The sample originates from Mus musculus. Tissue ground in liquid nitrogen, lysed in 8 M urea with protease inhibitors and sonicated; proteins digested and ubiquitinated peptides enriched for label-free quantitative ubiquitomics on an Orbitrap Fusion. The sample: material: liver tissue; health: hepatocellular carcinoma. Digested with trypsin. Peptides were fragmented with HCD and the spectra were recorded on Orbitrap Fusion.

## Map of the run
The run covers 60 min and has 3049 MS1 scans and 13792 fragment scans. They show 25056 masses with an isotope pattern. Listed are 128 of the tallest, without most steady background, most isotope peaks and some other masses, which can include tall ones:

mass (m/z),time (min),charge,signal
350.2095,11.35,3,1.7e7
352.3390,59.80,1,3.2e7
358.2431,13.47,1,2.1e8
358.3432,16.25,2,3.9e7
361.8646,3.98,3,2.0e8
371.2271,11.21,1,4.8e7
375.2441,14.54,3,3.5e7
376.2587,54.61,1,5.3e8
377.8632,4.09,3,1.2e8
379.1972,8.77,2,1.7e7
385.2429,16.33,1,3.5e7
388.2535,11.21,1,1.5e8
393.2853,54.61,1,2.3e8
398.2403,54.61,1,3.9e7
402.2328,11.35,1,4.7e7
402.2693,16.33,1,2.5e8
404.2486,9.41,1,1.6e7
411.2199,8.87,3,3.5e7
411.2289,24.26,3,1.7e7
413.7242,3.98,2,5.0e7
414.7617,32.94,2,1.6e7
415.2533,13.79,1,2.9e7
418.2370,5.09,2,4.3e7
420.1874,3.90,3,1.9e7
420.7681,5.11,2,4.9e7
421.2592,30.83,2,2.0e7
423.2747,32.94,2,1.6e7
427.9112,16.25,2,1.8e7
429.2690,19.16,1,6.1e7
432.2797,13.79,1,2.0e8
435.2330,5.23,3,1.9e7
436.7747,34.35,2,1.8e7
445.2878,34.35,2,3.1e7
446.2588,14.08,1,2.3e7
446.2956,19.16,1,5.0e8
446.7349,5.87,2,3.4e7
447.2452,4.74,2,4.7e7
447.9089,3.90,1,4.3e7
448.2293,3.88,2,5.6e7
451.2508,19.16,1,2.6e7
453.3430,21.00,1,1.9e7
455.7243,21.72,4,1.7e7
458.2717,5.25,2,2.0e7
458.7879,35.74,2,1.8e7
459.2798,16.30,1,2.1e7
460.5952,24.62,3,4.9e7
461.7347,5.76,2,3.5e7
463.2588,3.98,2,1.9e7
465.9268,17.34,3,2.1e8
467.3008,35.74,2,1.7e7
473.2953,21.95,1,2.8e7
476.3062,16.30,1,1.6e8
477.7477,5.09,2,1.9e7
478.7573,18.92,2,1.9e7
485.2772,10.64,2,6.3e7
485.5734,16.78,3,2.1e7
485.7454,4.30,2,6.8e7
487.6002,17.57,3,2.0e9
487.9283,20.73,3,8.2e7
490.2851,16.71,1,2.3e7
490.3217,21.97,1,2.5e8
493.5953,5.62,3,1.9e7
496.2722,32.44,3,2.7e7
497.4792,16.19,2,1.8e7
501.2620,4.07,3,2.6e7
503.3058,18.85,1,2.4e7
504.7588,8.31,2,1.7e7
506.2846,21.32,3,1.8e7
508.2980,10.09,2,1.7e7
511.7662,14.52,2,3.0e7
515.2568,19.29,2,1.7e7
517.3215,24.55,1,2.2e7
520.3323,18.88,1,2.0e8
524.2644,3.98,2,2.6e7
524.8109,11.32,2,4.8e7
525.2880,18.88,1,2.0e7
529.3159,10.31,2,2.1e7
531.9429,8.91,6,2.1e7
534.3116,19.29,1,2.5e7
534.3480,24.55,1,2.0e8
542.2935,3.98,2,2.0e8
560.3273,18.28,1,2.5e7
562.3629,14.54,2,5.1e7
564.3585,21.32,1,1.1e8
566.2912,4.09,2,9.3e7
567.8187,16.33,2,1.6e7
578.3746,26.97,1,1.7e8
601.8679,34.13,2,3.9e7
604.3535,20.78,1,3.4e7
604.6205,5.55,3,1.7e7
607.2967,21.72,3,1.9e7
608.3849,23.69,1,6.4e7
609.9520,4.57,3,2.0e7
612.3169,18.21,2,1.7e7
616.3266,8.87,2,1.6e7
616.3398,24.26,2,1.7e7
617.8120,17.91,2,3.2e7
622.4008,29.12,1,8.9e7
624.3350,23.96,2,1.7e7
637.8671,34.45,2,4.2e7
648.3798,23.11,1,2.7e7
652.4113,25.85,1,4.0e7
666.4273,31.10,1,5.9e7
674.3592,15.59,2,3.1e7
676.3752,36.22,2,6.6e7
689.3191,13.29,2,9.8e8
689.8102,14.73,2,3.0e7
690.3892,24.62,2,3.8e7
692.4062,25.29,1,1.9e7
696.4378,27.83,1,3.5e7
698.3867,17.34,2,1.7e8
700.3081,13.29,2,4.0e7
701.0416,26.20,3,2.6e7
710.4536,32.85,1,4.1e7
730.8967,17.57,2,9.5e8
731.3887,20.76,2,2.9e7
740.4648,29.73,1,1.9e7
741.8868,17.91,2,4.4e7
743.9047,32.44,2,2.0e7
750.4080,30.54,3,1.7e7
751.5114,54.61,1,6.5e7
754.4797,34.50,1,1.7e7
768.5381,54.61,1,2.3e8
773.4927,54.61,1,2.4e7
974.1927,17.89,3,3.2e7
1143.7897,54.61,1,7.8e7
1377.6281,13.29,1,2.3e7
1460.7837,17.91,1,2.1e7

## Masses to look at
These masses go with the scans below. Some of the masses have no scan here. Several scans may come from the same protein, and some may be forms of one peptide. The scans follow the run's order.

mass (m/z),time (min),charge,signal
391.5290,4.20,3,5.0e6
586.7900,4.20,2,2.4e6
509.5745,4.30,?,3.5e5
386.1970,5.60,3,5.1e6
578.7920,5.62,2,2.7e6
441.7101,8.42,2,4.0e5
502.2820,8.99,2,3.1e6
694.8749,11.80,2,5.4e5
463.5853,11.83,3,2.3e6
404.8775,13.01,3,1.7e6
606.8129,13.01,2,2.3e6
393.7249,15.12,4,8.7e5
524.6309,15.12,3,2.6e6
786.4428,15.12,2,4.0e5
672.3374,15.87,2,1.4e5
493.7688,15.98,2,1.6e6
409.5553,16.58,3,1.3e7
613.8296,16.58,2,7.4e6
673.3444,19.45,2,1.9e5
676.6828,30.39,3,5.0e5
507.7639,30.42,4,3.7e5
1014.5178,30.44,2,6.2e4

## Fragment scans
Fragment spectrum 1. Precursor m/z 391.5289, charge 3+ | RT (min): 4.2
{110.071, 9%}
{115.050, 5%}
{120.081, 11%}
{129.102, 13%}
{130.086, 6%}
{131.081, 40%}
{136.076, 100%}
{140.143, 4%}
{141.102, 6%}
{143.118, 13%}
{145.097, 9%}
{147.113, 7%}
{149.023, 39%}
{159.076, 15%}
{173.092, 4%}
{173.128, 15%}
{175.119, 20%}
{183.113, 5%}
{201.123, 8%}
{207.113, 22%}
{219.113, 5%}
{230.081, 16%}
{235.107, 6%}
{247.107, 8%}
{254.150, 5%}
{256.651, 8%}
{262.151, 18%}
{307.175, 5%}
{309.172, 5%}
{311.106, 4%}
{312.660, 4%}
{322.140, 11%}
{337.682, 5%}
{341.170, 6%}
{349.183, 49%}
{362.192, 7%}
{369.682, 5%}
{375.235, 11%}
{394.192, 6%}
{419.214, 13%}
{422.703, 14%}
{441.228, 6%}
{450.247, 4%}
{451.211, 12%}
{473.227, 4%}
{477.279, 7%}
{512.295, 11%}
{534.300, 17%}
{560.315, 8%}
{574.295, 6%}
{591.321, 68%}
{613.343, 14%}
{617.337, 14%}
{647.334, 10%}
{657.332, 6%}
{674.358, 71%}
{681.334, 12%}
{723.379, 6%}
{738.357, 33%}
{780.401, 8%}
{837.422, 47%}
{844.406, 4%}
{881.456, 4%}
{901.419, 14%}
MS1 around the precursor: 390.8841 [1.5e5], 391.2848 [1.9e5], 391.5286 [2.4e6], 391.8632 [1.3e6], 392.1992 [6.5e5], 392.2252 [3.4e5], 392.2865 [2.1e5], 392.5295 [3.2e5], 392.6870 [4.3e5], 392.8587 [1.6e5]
Marked peaks: 175.12: y1, 262.15: y2, 349.18: y3, 591.32: y4, 738.36: y5, 369.68: y5++, 901.42: y6, 451.21: y6++, 201.12: b2, 574.30: y4-NH3, 674.36: y5-CH4SO, 337.68: y5-CH4SO++, 837.42: y6-CH4SO, 419.21: y6-CH4SO++, 183.11: b2-H2O, 254.15: b3-H2O, 173.13: a2, 322.14: internal-SAY, 136.08: immonium Y
Candidate peptides: {"ISAYM[Oxidation]K[GG]SSR": 0.99}
Source protein: Glutathione S-transferase Mu 1 (Gstm1, P10649) (or a close relative)

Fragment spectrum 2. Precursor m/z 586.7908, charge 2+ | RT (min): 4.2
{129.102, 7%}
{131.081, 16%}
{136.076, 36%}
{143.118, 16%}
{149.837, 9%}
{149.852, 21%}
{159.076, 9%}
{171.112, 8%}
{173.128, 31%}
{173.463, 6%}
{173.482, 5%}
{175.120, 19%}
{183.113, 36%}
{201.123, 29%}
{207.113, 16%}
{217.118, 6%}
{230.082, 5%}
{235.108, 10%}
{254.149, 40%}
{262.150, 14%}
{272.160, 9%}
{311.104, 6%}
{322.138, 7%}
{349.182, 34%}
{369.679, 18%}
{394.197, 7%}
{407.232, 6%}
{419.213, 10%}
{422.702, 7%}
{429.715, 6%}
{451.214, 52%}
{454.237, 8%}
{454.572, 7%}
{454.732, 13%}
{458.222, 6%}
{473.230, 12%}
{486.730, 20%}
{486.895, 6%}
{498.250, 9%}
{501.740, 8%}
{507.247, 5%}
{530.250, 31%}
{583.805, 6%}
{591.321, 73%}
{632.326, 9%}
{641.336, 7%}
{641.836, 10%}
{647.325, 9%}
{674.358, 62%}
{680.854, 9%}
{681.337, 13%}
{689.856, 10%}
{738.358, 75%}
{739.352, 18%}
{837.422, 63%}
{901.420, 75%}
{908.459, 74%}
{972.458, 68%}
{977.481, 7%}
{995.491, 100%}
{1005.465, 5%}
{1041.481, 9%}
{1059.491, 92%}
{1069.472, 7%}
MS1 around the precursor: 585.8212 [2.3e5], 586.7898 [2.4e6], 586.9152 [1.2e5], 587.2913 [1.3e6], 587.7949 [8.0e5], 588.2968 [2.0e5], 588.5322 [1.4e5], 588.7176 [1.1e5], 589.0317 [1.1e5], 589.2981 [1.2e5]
The same neutral mass as scan 1, at another charge and at about the same time. Shared peaks include that scan's y1, y2, y3, y4, y5, y5++, y6 and y6++.
Marked peaks: 175.12: y1, 262.15: y2, 349.18: y3, 591.32: y4, 738.36: y5, 369.68: y5++, 901.42: y6, 451.21: y6++, 972.46: y7, 486.73: y7++, 1059.49: y8, 530.25: y8++, 201.12: b2, 272.16: b3, 674.36: y5-CH4SO, 837.42: y6-CH4SO, 419.21: y6-CH4SO++, 908.46: y7-CH4SO, 454.73: y7-CH4SO++, 995.49: y8-CH4SO, 1041.48: y8-H2O, 498.25: y8-CH4SO++, 183.11: b2-H2O, 254.15: b3-H2O, 173.13: a2, 131.08: internal-SA-CO, 159.08: internal-SA, 207.11: internal-AY-CO, 235.11: internal-AY, 311.10: internal-YM[Oxidation], 322.14: internal-SAY, 136.08: immonium Y
Candidate peptides: {"ISAYM[Oxidation]K[GG]SSR": 0.99}
Source protein: Glutathione S-transferase Mu 1 (Gstm1, P10649) (or a close relative)

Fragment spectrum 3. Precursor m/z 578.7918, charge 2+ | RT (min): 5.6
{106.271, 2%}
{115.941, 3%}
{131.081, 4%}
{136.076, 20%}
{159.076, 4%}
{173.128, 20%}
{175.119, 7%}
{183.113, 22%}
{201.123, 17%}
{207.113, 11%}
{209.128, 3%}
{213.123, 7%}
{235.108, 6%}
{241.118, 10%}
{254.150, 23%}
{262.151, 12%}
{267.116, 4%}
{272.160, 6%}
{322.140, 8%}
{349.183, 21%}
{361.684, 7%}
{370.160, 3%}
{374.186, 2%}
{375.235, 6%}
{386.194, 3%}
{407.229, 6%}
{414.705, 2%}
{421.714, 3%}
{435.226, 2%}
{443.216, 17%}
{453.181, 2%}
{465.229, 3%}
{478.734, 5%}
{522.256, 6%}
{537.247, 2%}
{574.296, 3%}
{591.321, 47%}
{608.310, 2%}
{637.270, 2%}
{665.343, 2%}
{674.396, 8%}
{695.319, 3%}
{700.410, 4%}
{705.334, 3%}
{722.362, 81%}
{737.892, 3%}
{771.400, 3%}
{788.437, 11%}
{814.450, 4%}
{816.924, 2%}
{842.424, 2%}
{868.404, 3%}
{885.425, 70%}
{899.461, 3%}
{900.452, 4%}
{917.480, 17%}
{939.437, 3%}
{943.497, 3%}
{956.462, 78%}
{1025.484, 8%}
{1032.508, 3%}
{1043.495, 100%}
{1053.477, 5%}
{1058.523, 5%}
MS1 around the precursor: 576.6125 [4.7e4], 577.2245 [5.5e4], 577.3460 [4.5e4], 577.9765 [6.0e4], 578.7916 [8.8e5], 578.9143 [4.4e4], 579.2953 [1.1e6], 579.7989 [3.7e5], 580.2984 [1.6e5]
Against scan 1, the neutral mass is about 16.00 Da lighter. Recurring here: scan 1's b2, y1, y2, y3 and y4. Moved by the same mass, divided by the ion's charge: that scan's y5 to 722.36, y5++ to 361.68, y6 to 885.43, y6++ to 443.22.
Marked peaks: 175.12: y1, 262.15: y2, 349.18: y3, 591.32: y4, 722.36: y5, 361.68: y5++, 885.43: y6, 443.22: y6++, 956.46: y7, 478.73: y7++, 1043.50: y8, 522.26: y8++, 201.12: b2, 272.16: b3, 435.23: b4, 574.30: y4-NH3, 705.33: y5-NH3, 868.40: y6-NH3, 939.44: y7-NH3, 1025.48: y8-H2O, 183.11: b2-H2O, 254.15: b3-H2O, 173.13: a2, 407.23: a4, 131.08: internal-SA-CO, 159.08: internal-SA, 207.11: internal-AY-CO, 235.11: internal-AY, 322.14: internal-SAY, 374.19: internal-MK[GG], 453.18: internal-SAYM, 537.25: internal-YMK[GG], 136.08: immonium Y
Candidate peptides: {"ISAYMK[GG]SSR": 0.99}
Source protein: Glutathione S-transferase Mu 1 (Gstm1, P10649) (or a close relative)

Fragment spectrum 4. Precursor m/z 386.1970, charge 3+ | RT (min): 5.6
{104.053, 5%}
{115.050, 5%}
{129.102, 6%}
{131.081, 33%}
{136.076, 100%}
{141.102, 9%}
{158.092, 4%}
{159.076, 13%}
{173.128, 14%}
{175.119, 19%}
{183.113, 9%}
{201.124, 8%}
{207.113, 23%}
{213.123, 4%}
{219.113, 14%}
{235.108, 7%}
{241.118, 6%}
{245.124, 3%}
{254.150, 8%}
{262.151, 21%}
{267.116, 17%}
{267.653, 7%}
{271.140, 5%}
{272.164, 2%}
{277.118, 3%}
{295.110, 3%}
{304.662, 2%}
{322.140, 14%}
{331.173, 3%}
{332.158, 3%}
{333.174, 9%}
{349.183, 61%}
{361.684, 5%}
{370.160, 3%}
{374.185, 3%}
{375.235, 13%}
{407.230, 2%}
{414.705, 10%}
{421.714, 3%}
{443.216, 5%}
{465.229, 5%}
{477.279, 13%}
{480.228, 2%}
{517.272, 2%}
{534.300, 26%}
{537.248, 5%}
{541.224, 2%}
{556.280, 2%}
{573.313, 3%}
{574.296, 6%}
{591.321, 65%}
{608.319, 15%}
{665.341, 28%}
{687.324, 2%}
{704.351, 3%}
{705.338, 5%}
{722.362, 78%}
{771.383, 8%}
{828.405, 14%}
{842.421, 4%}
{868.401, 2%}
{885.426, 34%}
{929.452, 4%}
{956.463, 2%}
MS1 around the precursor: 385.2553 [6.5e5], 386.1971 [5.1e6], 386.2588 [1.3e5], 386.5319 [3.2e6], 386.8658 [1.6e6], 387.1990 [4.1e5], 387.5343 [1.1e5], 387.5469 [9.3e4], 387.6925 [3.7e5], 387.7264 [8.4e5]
The same neutral mass as scan 3, in a different charge state and at about the same time. Recurring here: scan 3's y2, y3, y4, y5, y5++, y6, y6++ and y7.
Marked peaks: 175.12: y1, 262.15: y2, 349.18: y3, 591.32: y4, 722.36: y5, 361.68: y5++, 885.43: y6, 443.22: y6++, 956.46: y7, 201.12: b2, 272.16: b3, 158.09: y1-NH3, 245.12: y2-NH3, 331.17: y3-H2O, 332.16: y3-NH3, 573.31: y4-H2O, 574.30: y4-NH3, 704.35: y5-H2O, 705.34: y5-NH3, 868.40: y6-NH3, 183.11: b2-H2O, 254.15: b3-H2O, 173.13: a2, 131.08: internal-SA-CO, 159.08: internal-SA, 207.11: internal-AY-CO, 235.11: internal-AY, 267.12: internal-YM-CO, 295.11: internal-YM, 322.14: internal-SAY, 374.19: internal-MK[GG], 537.25: internal-YMK[GG], 104.05: immonium M, 136.08: immonium Y
Candidate peptides: {"ISAYMK[GG]SSR": 0.99}
Source protein: Glutathione S-transferase Mu 1 (Gstm1, P10649) (or a close relative)

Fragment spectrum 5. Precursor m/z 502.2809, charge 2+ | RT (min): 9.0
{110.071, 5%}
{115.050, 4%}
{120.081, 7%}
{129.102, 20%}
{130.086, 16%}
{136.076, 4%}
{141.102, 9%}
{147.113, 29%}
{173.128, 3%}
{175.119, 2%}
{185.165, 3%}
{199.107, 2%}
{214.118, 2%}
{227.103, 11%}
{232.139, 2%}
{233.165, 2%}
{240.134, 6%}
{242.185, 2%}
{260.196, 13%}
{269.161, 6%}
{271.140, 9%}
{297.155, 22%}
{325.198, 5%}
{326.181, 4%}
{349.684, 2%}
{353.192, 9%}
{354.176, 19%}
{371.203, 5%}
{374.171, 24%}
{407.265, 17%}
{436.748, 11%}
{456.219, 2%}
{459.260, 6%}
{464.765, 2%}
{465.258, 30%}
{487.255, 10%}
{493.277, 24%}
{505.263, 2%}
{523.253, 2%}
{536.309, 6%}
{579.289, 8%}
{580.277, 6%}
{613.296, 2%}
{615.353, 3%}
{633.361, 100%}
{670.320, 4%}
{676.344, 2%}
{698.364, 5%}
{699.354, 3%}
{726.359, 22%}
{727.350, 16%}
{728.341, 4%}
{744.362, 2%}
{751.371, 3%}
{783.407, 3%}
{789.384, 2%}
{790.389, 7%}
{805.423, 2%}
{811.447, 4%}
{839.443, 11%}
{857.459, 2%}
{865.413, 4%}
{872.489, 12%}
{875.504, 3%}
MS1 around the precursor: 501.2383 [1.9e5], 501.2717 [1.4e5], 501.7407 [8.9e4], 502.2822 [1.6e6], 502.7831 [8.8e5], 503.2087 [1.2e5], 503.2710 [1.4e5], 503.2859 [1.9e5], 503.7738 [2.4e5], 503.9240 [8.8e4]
Marked peaks: 147.11: y1, 260.20: y2, 407.27: y3, 536.31: y4, 633.36: y5, 875.50: y6, 371.20: b2, 744.36: b5, 857.46: b6, 129.10: y1-H2O, 130.09: y1-NH3, 242.19: y2-H2O, 615.35: y5-H2O, 353.19: b2-H2O, 354.18: b2-NH3, 579.29: b4-H2O, 580.28: b4-NH3, 726.36: b5-H2O, 839.44: b6-H2O, 493.28: precursor-H2O++, 199.11: internal-PE-CO, 227.10: internal-PE, 374.17: internal-PEF, 487.26: internal-PEFL, 120.08: immonium F
Candidate peptides: {"QK[GG]PEFLK": 0.99}
Source protein: Glutathione S-transferase Mu 1 (Gstm1, P10649) (or a close relative)

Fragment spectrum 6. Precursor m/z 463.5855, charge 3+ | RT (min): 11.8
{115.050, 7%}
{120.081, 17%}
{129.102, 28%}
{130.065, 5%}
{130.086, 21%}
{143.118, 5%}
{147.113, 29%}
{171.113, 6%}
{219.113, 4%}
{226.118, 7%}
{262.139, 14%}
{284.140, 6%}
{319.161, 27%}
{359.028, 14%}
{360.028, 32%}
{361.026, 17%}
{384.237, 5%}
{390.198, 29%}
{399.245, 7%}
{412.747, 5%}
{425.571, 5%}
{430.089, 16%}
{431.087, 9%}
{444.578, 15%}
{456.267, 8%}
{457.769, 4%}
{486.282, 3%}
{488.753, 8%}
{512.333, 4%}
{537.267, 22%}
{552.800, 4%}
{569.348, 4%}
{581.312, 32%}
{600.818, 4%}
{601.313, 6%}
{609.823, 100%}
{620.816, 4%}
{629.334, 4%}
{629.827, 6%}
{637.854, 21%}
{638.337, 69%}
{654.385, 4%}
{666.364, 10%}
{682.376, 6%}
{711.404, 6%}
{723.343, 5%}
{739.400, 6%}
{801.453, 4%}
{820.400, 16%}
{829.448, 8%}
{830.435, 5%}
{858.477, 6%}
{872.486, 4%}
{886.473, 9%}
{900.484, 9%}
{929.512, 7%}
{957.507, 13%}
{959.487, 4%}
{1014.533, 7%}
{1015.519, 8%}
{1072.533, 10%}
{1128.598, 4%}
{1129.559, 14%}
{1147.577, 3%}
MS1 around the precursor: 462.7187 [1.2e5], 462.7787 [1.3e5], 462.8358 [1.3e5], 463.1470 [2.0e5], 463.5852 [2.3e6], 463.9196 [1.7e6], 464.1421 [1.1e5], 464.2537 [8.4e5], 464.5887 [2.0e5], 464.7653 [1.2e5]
Marked peaks: 147.11: y1, 262.14: y2, 319.16: y3, 390.20: y4, 537.27: y5, 723.34: y6, 820.40: y7, 488.75: y8++, 609.82: y9++, 638.34: y10++, 171.11: b2, 569.35: b4, 129.10: y1-H2O, 130.09: y1-NH3, 600.82: y9-H2O++, 601.31: y9-NH3++, 143.12: a2, 219.11: internal-FA, 284.14: internal-PW, 399.25: internal-K[GG]R, 456.27: internal-GK[GG]R, 682.38: internal-K[GG]RPW, 120.08: immonium F
Candidate peptides: {"LGK[GG]RPWFAGDK": 0.99}
Source protein: Glutathione S-transferase Mu 1 (Gstm1, P10649) (or a close relative)

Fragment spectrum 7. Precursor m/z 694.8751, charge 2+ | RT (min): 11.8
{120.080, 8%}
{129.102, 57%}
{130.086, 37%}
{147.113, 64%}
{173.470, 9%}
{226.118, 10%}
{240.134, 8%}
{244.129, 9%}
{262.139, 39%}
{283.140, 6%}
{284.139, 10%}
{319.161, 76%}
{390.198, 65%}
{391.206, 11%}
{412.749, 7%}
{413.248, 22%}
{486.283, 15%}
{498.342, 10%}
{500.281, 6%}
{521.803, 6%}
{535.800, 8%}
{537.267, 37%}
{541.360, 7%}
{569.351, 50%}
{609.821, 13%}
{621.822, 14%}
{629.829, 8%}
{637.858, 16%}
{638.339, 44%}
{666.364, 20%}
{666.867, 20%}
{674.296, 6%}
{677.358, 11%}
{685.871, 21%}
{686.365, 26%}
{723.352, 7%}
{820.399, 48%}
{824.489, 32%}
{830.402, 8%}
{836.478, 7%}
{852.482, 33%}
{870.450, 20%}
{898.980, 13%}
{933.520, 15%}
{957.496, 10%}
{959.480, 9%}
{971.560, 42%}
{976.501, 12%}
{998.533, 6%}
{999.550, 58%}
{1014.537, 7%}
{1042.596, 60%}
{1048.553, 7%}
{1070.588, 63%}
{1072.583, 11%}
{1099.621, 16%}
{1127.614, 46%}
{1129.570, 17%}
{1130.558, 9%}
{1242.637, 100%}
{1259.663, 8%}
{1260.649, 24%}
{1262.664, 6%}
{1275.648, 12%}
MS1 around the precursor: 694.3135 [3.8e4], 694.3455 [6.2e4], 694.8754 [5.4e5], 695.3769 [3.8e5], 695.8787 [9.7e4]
The same neutral mass as scan 6, at another charge and at about the same time. Shared peaks include scan 6's y1, y2, y3, y4, y5, y6, y7 and y9++.
Marked peaks: 147.11: y1, 262.14: y2, 319.16: y3, 390.20: y4, 537.27: y5, 723.35: y6, 820.40: y7, 976.50: y8, 609.82: y9++, 1275.65: y10, 413.25: b3, 569.35: b4, 852.48: b6, 999.55: b7, 500.28: b7++, 1070.59: b8, 535.80: b8++, 1127.61: b9, 1242.64: b10, 621.82: b10++, 129.10: y1-H2O, 130.09: y1-NH3, 244.13: y2-H2O, 959.48: y8-NH3, 541.36: a4, 824.49: a6, 971.56: a7, 1042.60: a8, 1099.62: a9, 685.87: precursor-H2O++, 686.37: precursor-NH3++, 284.14: internal-PW, 674.30: internal-PWFAGD, 120.08: immonium F
Candidate peptides: {"LGK[GG]RPWFAGDK": 0.99}
Source protein: Glutathione S-transferase Mu 1 (Gstm1, P10649) (or a close relative)

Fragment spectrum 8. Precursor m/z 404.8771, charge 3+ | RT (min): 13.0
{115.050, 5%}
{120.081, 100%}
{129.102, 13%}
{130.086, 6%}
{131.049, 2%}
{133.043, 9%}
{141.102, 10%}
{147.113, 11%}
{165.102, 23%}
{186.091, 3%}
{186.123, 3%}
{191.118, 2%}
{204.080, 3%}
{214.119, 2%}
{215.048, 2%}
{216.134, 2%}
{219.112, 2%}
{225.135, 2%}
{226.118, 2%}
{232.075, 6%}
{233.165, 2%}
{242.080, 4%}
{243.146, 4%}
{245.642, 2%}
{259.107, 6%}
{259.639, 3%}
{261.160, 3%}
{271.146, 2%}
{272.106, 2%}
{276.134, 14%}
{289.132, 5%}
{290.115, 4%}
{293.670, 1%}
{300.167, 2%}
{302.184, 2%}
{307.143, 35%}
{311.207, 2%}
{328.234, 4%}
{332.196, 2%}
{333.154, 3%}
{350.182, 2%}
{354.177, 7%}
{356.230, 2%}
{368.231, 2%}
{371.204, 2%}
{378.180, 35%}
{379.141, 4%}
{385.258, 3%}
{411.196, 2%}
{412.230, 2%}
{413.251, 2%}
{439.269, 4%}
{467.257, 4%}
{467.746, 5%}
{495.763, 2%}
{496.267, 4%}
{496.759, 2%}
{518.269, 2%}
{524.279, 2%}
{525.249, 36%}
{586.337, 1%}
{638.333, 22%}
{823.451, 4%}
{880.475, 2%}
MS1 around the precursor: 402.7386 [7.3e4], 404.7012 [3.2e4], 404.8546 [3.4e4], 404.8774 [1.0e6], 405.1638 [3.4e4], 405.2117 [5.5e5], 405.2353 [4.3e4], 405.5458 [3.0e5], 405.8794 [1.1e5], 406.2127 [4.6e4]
Marked peaks: 147.11: y1, 307.14: y2, 378.18: y3, 525.25: y4, 638.33: y5, 880.48: y6, 276.13: b2, 333.15: b3, 129.10: y1-H2O, 130.09: y1-NH3, 289.13: y2-H2O, 290.12: y2-NH3, 259.11: b2-NH3, 191.12: internal-FA-CO, 204.08: internal-AC[Carbamidomethyl]-CO, 219.11: internal-FA, 232.08: internal-AC[Carbamidomethyl], 233.17: internal-LF-CO, 261.16: internal-LF, 300.17: internal-GK[GG], 328.23: internal-K[GG]L-CO, 332.20: internal-LFA, 356.23: internal-K[GG]L, 379.14: internal-FAC[Carbamidomethyl], 413.25: internal-GK[GG]L, 120.08: immonium F, 133.04: immonium C(cam)
Candidate peptides: {"FQGK[GG]LFAC[Carbamidomethyl]K": 0.99}
Source protein: Homogentisate 1,2-dioxygenase (Hgd, O09173)

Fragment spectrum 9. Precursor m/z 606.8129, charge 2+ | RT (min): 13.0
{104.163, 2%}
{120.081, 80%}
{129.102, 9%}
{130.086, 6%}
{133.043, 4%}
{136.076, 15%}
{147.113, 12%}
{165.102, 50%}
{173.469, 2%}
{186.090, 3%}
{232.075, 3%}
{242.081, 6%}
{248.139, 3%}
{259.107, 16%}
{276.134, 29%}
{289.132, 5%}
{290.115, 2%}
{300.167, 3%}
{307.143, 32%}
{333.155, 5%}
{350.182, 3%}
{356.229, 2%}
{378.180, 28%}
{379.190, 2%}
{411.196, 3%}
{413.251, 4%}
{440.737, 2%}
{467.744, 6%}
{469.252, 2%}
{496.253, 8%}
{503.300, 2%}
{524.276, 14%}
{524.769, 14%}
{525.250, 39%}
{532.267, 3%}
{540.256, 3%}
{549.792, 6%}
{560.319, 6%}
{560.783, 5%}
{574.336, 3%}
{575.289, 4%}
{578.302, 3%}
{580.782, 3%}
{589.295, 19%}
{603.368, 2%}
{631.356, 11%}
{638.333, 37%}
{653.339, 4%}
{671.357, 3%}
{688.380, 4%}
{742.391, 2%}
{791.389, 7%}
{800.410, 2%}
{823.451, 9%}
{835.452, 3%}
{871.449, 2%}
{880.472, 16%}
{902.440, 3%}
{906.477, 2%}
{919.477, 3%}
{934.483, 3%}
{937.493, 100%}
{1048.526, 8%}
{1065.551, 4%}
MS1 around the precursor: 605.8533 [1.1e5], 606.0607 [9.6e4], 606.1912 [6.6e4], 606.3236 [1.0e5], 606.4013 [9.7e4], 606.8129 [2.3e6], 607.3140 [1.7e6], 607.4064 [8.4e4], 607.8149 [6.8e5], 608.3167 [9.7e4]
Same neutral mass as scan 8, in a different charge state and at about the same time. Shared peaks include that scan's b2, b3, y1, y2, y3, y4, y5 and y6.
Marked peaks: 147.11: y1, 307.14: y2, 378.18: y3, 525.25: y4, 638.33: y5, 880.47: y6, 440.74: y6++, 937.49: y7, 469.25: y7++, 1065.55: y8, 276.13: b2, 333.16: b3, 575.29: b4, 688.38: b5, 835.45: b6, 906.48: b7, 129.10: y1-H2O, 130.09: y1-NH3, 289.13: y2-H2O, 290.12: y2-NH3, 1048.53: y8-NH3, 524.77: y8-NH3++, 259.11: b2-NH3, 671.36: b5-NH3, 248.14: a2, 232.08: internal-AC[Carbamidomethyl], 300.17: internal-GK[GG], 356.23: internal-K[GG]L, 413.25: internal-GK[GG]L, 503.30: internal-K[GG]LF, 560.32: internal-GK[GG]LF, 574.34: internal-K[GG]LFA, 120.08: immonium F, 133.04: immonium C(cam)
Candidate peptides: {"FQGK[GG]LFAC[Carbamidomethyl]K": 0.99}
Source protein: Homogentisate 1,2-dioxygenase (Hgd, O09173)

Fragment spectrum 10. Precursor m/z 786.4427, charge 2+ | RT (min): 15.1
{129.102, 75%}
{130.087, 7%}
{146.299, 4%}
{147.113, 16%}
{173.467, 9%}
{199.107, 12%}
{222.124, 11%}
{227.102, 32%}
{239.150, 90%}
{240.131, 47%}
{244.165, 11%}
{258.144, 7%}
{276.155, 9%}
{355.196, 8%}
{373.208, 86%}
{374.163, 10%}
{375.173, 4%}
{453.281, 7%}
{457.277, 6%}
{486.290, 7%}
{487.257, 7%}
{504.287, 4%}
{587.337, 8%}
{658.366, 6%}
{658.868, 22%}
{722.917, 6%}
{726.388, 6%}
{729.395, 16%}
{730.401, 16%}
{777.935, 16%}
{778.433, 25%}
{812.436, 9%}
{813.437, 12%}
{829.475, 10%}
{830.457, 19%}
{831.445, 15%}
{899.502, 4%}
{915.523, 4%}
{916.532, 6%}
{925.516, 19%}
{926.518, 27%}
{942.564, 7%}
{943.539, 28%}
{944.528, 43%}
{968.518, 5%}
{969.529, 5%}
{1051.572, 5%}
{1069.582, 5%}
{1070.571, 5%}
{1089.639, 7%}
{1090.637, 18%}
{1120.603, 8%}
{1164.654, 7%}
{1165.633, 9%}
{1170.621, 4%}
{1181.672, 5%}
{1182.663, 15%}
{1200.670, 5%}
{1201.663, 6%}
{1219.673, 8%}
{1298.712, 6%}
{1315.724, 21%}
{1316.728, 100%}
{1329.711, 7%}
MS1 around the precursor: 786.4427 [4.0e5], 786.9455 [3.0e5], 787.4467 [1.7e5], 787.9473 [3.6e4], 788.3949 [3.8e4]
Marked peaks: 147.11: y1, 276.16: y2, 373.21: y3, 486.29: y4, 587.34: y5, 829.48: y6, 942.56: y7, 1089.64: y8, 1315.72: y10, 658.37: y10++, 129.10: y1-H2O, 130.09: y1-NH3, 258.14: y2-H2O, 355.20: y3-H2O, 1200.67: y9-H2O, 239.15: b2-H2O, 240.13: b2-NH3, 726.39: b6-NH3, 968.52: b7-NH3, 1181.67: b9-H2O, 777.94: precursor-NH3++, 457.28: internal-LK[GG]T, 487.26: internal-PEFL, 729.40: internal-PEFLK[GG], 778.43: precursor-NH3++ M+1, 969.53: b7-NH3 M+1, 1201.66: y9-H2O M+1
Candidate peptides: {"QKPEFLK[GG]TIPEK": 0.99}
Source protein: Glutathione S-transferase Mu 1 (Gstm1, P10649)

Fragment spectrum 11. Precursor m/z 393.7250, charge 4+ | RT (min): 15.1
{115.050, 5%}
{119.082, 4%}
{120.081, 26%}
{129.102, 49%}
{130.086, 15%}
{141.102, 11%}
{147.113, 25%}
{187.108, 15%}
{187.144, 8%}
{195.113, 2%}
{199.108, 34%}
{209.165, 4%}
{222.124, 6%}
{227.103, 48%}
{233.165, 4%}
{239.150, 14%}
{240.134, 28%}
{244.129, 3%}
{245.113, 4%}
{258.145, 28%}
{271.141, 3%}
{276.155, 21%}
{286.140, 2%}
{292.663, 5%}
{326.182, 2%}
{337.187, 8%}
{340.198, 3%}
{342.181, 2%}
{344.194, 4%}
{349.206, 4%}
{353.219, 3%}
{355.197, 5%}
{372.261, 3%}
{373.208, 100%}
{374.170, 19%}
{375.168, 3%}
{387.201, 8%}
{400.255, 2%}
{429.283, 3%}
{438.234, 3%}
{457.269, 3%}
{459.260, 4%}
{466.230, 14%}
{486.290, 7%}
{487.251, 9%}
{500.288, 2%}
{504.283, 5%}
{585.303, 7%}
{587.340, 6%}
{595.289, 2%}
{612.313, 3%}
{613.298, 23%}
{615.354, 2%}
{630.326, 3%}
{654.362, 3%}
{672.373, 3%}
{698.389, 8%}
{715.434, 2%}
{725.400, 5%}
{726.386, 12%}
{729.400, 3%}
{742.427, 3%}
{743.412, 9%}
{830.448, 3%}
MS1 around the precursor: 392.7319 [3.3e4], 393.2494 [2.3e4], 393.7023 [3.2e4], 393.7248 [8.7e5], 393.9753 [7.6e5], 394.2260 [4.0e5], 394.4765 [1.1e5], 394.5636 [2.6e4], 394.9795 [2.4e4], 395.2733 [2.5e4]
The same neutral mass as scan 10, in a different charge state and at about the same time. Shared peaks include scan 10's y1, y2, y3, y4 and y5.
Marked peaks: 147.11: y1, 276.16: y2, 373.21: y3, 187.11: y3++, 486.29: y4, 587.34: y5, 630.33: b5, 743.41: b6, 129.10: y1-H2O, 130.09: y1-NH3, 258.15: y2-H2O, 355.20: y3-H2O, 239.15: b2-H2O, 240.13: b2-NH3, 120.08: b2-H2O++, 337.19: b3-NH3, 466.23: b4-NH3, 612.31: b5-H2O, 613.30: b5-NH3, 725.40: b6-H2O, 726.39: b6-NH3, 199.11: internal-PE-CO, 227.10: internal-PE, 326.18: internal-K[GG]T-H2O, 344.19: internal-K[GG]T, 374.17: internal-PEF, 487.25: internal-PEFL
Candidate peptides: {"QKPEFLK[GG]TIPEK": 0.99}
Source protein: Glutathione S-transferase Mu 1 (Gstm1, P10649)

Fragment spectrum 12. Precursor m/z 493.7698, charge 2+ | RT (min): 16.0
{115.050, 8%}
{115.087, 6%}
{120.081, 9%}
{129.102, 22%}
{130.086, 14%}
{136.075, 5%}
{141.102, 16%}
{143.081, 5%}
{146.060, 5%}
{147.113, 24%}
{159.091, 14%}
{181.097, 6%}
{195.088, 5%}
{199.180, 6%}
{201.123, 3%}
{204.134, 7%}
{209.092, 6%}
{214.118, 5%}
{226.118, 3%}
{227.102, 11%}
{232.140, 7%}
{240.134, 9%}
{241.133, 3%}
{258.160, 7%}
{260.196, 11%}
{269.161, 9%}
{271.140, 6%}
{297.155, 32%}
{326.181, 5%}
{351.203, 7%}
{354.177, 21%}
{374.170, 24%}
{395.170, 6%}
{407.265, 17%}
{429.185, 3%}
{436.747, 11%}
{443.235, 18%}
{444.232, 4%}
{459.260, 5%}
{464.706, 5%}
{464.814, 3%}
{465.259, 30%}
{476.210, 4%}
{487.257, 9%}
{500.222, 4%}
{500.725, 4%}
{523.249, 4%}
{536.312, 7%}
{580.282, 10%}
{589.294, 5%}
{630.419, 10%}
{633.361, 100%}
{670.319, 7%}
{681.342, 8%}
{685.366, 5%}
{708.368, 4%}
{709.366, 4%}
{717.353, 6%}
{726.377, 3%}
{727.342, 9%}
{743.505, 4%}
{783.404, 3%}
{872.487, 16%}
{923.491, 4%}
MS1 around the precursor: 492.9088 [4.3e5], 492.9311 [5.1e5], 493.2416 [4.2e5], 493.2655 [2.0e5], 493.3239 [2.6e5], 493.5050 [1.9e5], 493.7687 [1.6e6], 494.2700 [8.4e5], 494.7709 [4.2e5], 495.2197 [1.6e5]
Compared with scan 5, this peptide measures about 17.02 Da lighter. Shared peaks include scan 5's y1, y2, y3, y4 and y5. Moved by the same mass: scan 5's b2 to 354.18, b5 to 727.34.
Marked peaks: 147.11: y1, 260.20: y2, 407.27: y3, 536.31: y4, 633.36: y5, 354.18: b2, 727.34: b5, 129.10: y1-H2O, 130.09: y1-NH3, 326.18: a2, 374.17: internal-PEF, 487.26: internal-PEFL, 120.08: immonium F
Candidate peptides: {"[Gln->pyro-Glu]-QK[GG]PEFLK": 0.99}
Source protein: Glutathione S-transferase Mu 1 (Gstm1, P10649) (or a close relative)

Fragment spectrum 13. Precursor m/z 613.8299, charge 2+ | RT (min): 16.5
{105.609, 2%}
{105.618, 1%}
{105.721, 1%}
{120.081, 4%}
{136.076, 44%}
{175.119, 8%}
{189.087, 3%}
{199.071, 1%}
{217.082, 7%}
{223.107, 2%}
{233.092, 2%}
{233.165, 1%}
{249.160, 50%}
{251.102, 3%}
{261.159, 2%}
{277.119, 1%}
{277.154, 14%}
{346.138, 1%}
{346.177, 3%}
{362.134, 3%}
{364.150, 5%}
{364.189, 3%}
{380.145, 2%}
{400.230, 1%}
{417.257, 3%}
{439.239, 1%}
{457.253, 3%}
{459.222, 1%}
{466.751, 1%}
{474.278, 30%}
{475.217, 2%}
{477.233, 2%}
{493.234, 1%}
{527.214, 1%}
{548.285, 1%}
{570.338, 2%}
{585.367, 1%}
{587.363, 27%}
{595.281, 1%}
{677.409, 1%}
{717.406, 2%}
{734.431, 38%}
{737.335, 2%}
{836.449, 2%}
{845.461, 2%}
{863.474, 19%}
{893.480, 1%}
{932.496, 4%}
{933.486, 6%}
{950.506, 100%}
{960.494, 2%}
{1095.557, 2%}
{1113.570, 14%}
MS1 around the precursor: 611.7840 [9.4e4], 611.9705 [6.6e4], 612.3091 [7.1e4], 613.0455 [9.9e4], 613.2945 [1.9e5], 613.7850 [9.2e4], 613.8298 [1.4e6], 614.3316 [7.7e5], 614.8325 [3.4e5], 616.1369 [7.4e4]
Marked peaks: 175.12: y1, 417.26: y2, 474.28: y3, 587.36: y4, 734.43: y5, 863.47: y6, 950.51: y7, 1113.57: y8, 277.15: b2, 364.19: b3, 493.23: b4, 400.23: y2-NH3, 457.25: y3-NH3, 570.34: y4-NH3, 717.41: y5-NH3, 845.46: y6-H2O, 932.50: y7-H2O, 933.49: y7-NH3, 466.75: y7-H2O++, 1095.56: y8-H2O, 548.29: y8-H2O++, 346.18: b3-H2O, 475.22: b4-H2O, 249.16: a2, 189.09: internal-SE-CO, 199.07: internal-SE-H2O, 217.08: internal-SE, 223.11: internal-YS-CO, 233.09: internal-YS-H2O, 233.17: internal-FL-CO, 251.10: internal-YS, 261.16: internal-FL, 277.12: internal-EF, 346.14: internal-SEF-H2O, 362.13: internal-YSE-H2O, 364.15: internal-SEF, 380.15: internal-YSE, 477.23: internal-SEFL, 527.21: internal-YSEF, 120.08: immonium F, 136.08: immonium Y
Candidate peptides: {"LYSEFLGK[GG]R": 0.99}
Source protein: Glutathione S-transferase Mu 1 (Gstm1, P10649) (or a close relative)

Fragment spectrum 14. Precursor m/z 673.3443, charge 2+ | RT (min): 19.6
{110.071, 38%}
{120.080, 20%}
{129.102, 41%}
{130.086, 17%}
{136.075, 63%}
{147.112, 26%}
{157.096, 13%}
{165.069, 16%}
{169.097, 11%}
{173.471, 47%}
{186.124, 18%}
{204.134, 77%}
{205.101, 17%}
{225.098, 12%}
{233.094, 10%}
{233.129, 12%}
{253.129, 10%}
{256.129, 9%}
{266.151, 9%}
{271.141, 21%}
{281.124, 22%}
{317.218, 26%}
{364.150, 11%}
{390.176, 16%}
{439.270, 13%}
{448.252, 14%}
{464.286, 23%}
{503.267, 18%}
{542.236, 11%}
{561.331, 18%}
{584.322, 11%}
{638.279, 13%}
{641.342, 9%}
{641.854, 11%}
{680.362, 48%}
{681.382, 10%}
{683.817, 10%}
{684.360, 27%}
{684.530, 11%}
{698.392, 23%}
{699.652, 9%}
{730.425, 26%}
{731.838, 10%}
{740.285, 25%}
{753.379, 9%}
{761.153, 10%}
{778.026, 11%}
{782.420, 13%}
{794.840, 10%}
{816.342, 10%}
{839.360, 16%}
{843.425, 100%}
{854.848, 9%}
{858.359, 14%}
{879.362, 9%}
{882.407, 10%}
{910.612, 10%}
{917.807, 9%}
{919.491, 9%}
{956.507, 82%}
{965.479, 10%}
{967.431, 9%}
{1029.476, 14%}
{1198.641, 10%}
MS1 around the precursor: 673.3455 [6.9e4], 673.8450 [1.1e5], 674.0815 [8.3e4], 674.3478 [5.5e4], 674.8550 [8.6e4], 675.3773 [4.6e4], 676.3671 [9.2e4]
Marked peaks: 147.11: y1, 204.13: y2, 317.22: y3, 464.29: y4, 680.36: y6, 843.43: y7, 956.51: y8, 1198.64: y9, 390.18: b2, 503.27: b3, 882.41: b6, 1029.48: b7, 129.10: y1-H2O, 130.09: y1-NH3, 186.12: y2-H2O, 641.34: precursor-CH4SO++, 364.15: internal-SEF, 120.08: immonium F, 136.08: immonium Y
Candidate peptides: {"M[Oxidation]K[GG]LYSEFLGK": 0.99}
Source protein: Glutathione S-transferase Mu 1 (Gstm1, P10649) (or a close relative)

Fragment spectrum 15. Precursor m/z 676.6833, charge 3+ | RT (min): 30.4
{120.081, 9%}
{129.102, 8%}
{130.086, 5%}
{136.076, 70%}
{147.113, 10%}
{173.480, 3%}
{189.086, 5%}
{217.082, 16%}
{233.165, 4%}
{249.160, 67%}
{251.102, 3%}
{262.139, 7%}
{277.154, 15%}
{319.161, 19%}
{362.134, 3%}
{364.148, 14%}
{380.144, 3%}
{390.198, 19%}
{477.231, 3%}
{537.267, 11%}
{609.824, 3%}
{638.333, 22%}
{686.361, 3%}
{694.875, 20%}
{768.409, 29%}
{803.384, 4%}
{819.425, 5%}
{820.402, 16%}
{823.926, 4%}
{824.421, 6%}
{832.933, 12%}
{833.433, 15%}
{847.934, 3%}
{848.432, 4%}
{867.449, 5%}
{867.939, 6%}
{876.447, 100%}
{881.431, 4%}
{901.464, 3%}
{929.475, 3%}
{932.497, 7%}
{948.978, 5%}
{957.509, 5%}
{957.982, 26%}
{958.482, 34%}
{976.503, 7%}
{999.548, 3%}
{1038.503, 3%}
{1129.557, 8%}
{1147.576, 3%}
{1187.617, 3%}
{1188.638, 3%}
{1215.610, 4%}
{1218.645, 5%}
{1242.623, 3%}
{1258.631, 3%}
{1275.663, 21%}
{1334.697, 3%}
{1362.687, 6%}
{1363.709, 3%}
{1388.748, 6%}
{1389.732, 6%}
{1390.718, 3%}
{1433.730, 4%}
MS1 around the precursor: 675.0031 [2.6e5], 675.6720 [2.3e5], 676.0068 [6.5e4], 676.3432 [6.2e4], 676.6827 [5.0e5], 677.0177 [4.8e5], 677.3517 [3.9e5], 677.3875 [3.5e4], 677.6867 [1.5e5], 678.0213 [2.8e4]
Against scan 7, the neutral mass is about 639.29 Da heavier. The peaks in common include that scan's y2, y3, y4, y5, y7, y8, y9++ and y10.
Marked peaks: 147.11: y1, 262.14: y2, 319.16: y3, 390.20: y4, 537.27: y5, 820.40: y7, 976.50: y8, 1218.65: y9, 609.82: y9++, 1275.66: y10, 638.33: y10++, 1388.75: y11, 694.88: y11++, 768.41: y12++, 832.93: y13++, 876.45: y14++, 957.98: y15++, 277.15: b2, 129.10: y1-H2O, 130.09: y1-NH3, 958.48: y8-H2O, 1258.63: y10-NH3, 686.36: y11-NH3++, 823.93: y13-H2O++, 824.42: y13-NH3++, 867.45: y14-H2O++, 867.94: y14-NH3++, 948.98: y15-H2O++, 249.16: a2, 189.09: internal-SE-CO, 217.08: internal-SE, 251.10: internal-YS, 362.13: internal-YSE-H2O, 364.15: internal-SEF, 380.14: internal-YSE, 477.23: internal-SEFL, 120.08: immonium F, 136.08: immonium Y, 833.43: y13++ M+1
Candidate peptides: {"LYSEFLGK[GG]RPWFAGDK": 0.99}
Source protein: Glutathione S-transferase Mu 1 (Gstm1, P10649) (or a close relative)

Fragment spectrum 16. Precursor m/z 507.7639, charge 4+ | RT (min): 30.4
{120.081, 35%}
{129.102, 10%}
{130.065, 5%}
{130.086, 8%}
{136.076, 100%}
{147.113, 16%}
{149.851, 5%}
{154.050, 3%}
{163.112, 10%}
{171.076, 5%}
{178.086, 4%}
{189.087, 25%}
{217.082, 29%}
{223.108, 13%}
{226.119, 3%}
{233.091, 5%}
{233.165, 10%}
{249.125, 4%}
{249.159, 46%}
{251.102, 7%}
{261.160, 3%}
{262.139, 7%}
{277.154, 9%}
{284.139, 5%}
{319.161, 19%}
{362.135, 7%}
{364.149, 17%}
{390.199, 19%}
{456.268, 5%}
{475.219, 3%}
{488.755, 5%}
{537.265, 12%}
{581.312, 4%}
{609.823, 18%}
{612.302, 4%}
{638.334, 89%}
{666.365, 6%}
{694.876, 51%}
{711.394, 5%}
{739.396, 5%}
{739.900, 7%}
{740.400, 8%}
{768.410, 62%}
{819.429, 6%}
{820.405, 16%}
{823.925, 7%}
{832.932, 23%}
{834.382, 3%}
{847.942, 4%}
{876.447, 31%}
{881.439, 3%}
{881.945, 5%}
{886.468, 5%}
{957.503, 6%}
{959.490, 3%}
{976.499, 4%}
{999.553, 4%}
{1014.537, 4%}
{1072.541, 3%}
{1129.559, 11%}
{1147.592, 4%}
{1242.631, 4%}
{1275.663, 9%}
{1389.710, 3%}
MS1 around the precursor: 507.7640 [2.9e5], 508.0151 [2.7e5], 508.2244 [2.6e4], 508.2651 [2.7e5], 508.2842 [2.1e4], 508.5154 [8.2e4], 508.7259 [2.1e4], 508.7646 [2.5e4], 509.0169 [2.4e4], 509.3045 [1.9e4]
The same neutral mass as scan 15, at another charge and at about the same time. Shared peaks include that scan's y8, y9++, y10, y10++, y11++, y12++, y13++ and y14++.
Marked peaks: 147.11: y1, 262.14: y2, 319.16: y3, 390.20: y4, 537.27: y5, 820.41: y7, 976.50: y8, 488.76: y8++, 609.82: y9++, 1275.66: y10, 638.33: y10++, 694.88: y11++, 768.41: y12++, 832.93: y13++, 876.45: y14++, 277.15: b2, 129.10: y1-H2O, 130.09: y1-NH3, 823.93: y13-H2O++, 475.22: b4-H2O, 249.16: a2, 189.09: internal-SE-CO, 217.08: internal-SE, 223.11: internal-YS-CO, 233.09: internal-YS-H2O, 233.17: internal-FL-CO, 251.10: internal-YS, 261.16: internal-FL, 284.14: internal-PW, 364.15: internal-SEF, 456.27: internal-GK[GG]R, 120.08: immonium F, 136.08: immonium Y
Candidate peptides: {"LYSEFLGK[GG]RPWFAGDK": 0.99}
Source protein: Glutathione S-transferase Mu 1 (Gstm1, P10649) (or a close relative)

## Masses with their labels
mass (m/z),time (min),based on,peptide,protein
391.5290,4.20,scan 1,ISAYM[Oxidation]K[GG]SSR,Gstm1 (or a close relative)
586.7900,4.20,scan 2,ISAYM[Oxidation]K[GG]SSR,Gstm1 (or a close relative)
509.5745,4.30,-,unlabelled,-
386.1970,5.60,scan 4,ISAYMK[GG]SSR,Gstm1 (or a close relative)
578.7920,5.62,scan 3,ISAYMK[GG]SSR,Gstm1 (or a close relative)
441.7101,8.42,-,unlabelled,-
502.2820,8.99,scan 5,QK[GG]PEFLK,Gstm1 (or a close relative)
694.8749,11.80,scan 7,LGK[GG]RPWFAGDK,Gstm1 (or a close relative)
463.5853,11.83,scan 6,LGK[GG]RPWFAGDK,Gstm1 (or a close relative)
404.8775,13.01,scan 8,FQGK[GG]LFAC[Carbamidomethyl]K,Hgd
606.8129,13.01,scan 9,FQGK[GG]LFAC[Carbamidomethyl]K,Hgd
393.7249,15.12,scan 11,QKPEFLK[GG]TIPEK,Gstm1
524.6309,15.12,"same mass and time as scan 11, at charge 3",QKPEFLK[GG]TIPEK,Gstm1
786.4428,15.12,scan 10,QKPEFLK[GG]TIPEK,Gstm1
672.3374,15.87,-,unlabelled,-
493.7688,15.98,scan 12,[Gln->pyro-Glu]-QK[GG]PEFLK,Gstm1 (or a close relative)
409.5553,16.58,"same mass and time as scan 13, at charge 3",LYSEFLGK[GG]R,Gstm1 (or a close relative)
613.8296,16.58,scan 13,LYSEFLGK[GG]R,Gstm1 (or a close relative)
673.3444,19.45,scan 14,M[Oxidation]K[GG]LYSEFLGK,Gstm1 (or a close relative)
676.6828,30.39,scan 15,LYSEFLGK[GG]RPWFAGDK,Gstm1 (or a close relative)
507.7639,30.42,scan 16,LYSEFLGK[GG]RPWFAGDK,Gstm1 (or a close relative)
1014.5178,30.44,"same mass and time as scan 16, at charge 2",LYSEFLGK[GG]RPWFAGDK,Gstm1 (or a close relative)

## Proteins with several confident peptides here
- Scans 1, 2, 3, 4, 5, 6, 7, 10, 11, 12, 13, 14, 15 and 16: 7 peptides of Glutathione S-transferase Mu 1 (Gstm1, P10649). These scans cover residues 123-152 and 194-202 of its 218 residues. 6 of the peptides could also come from a close relative.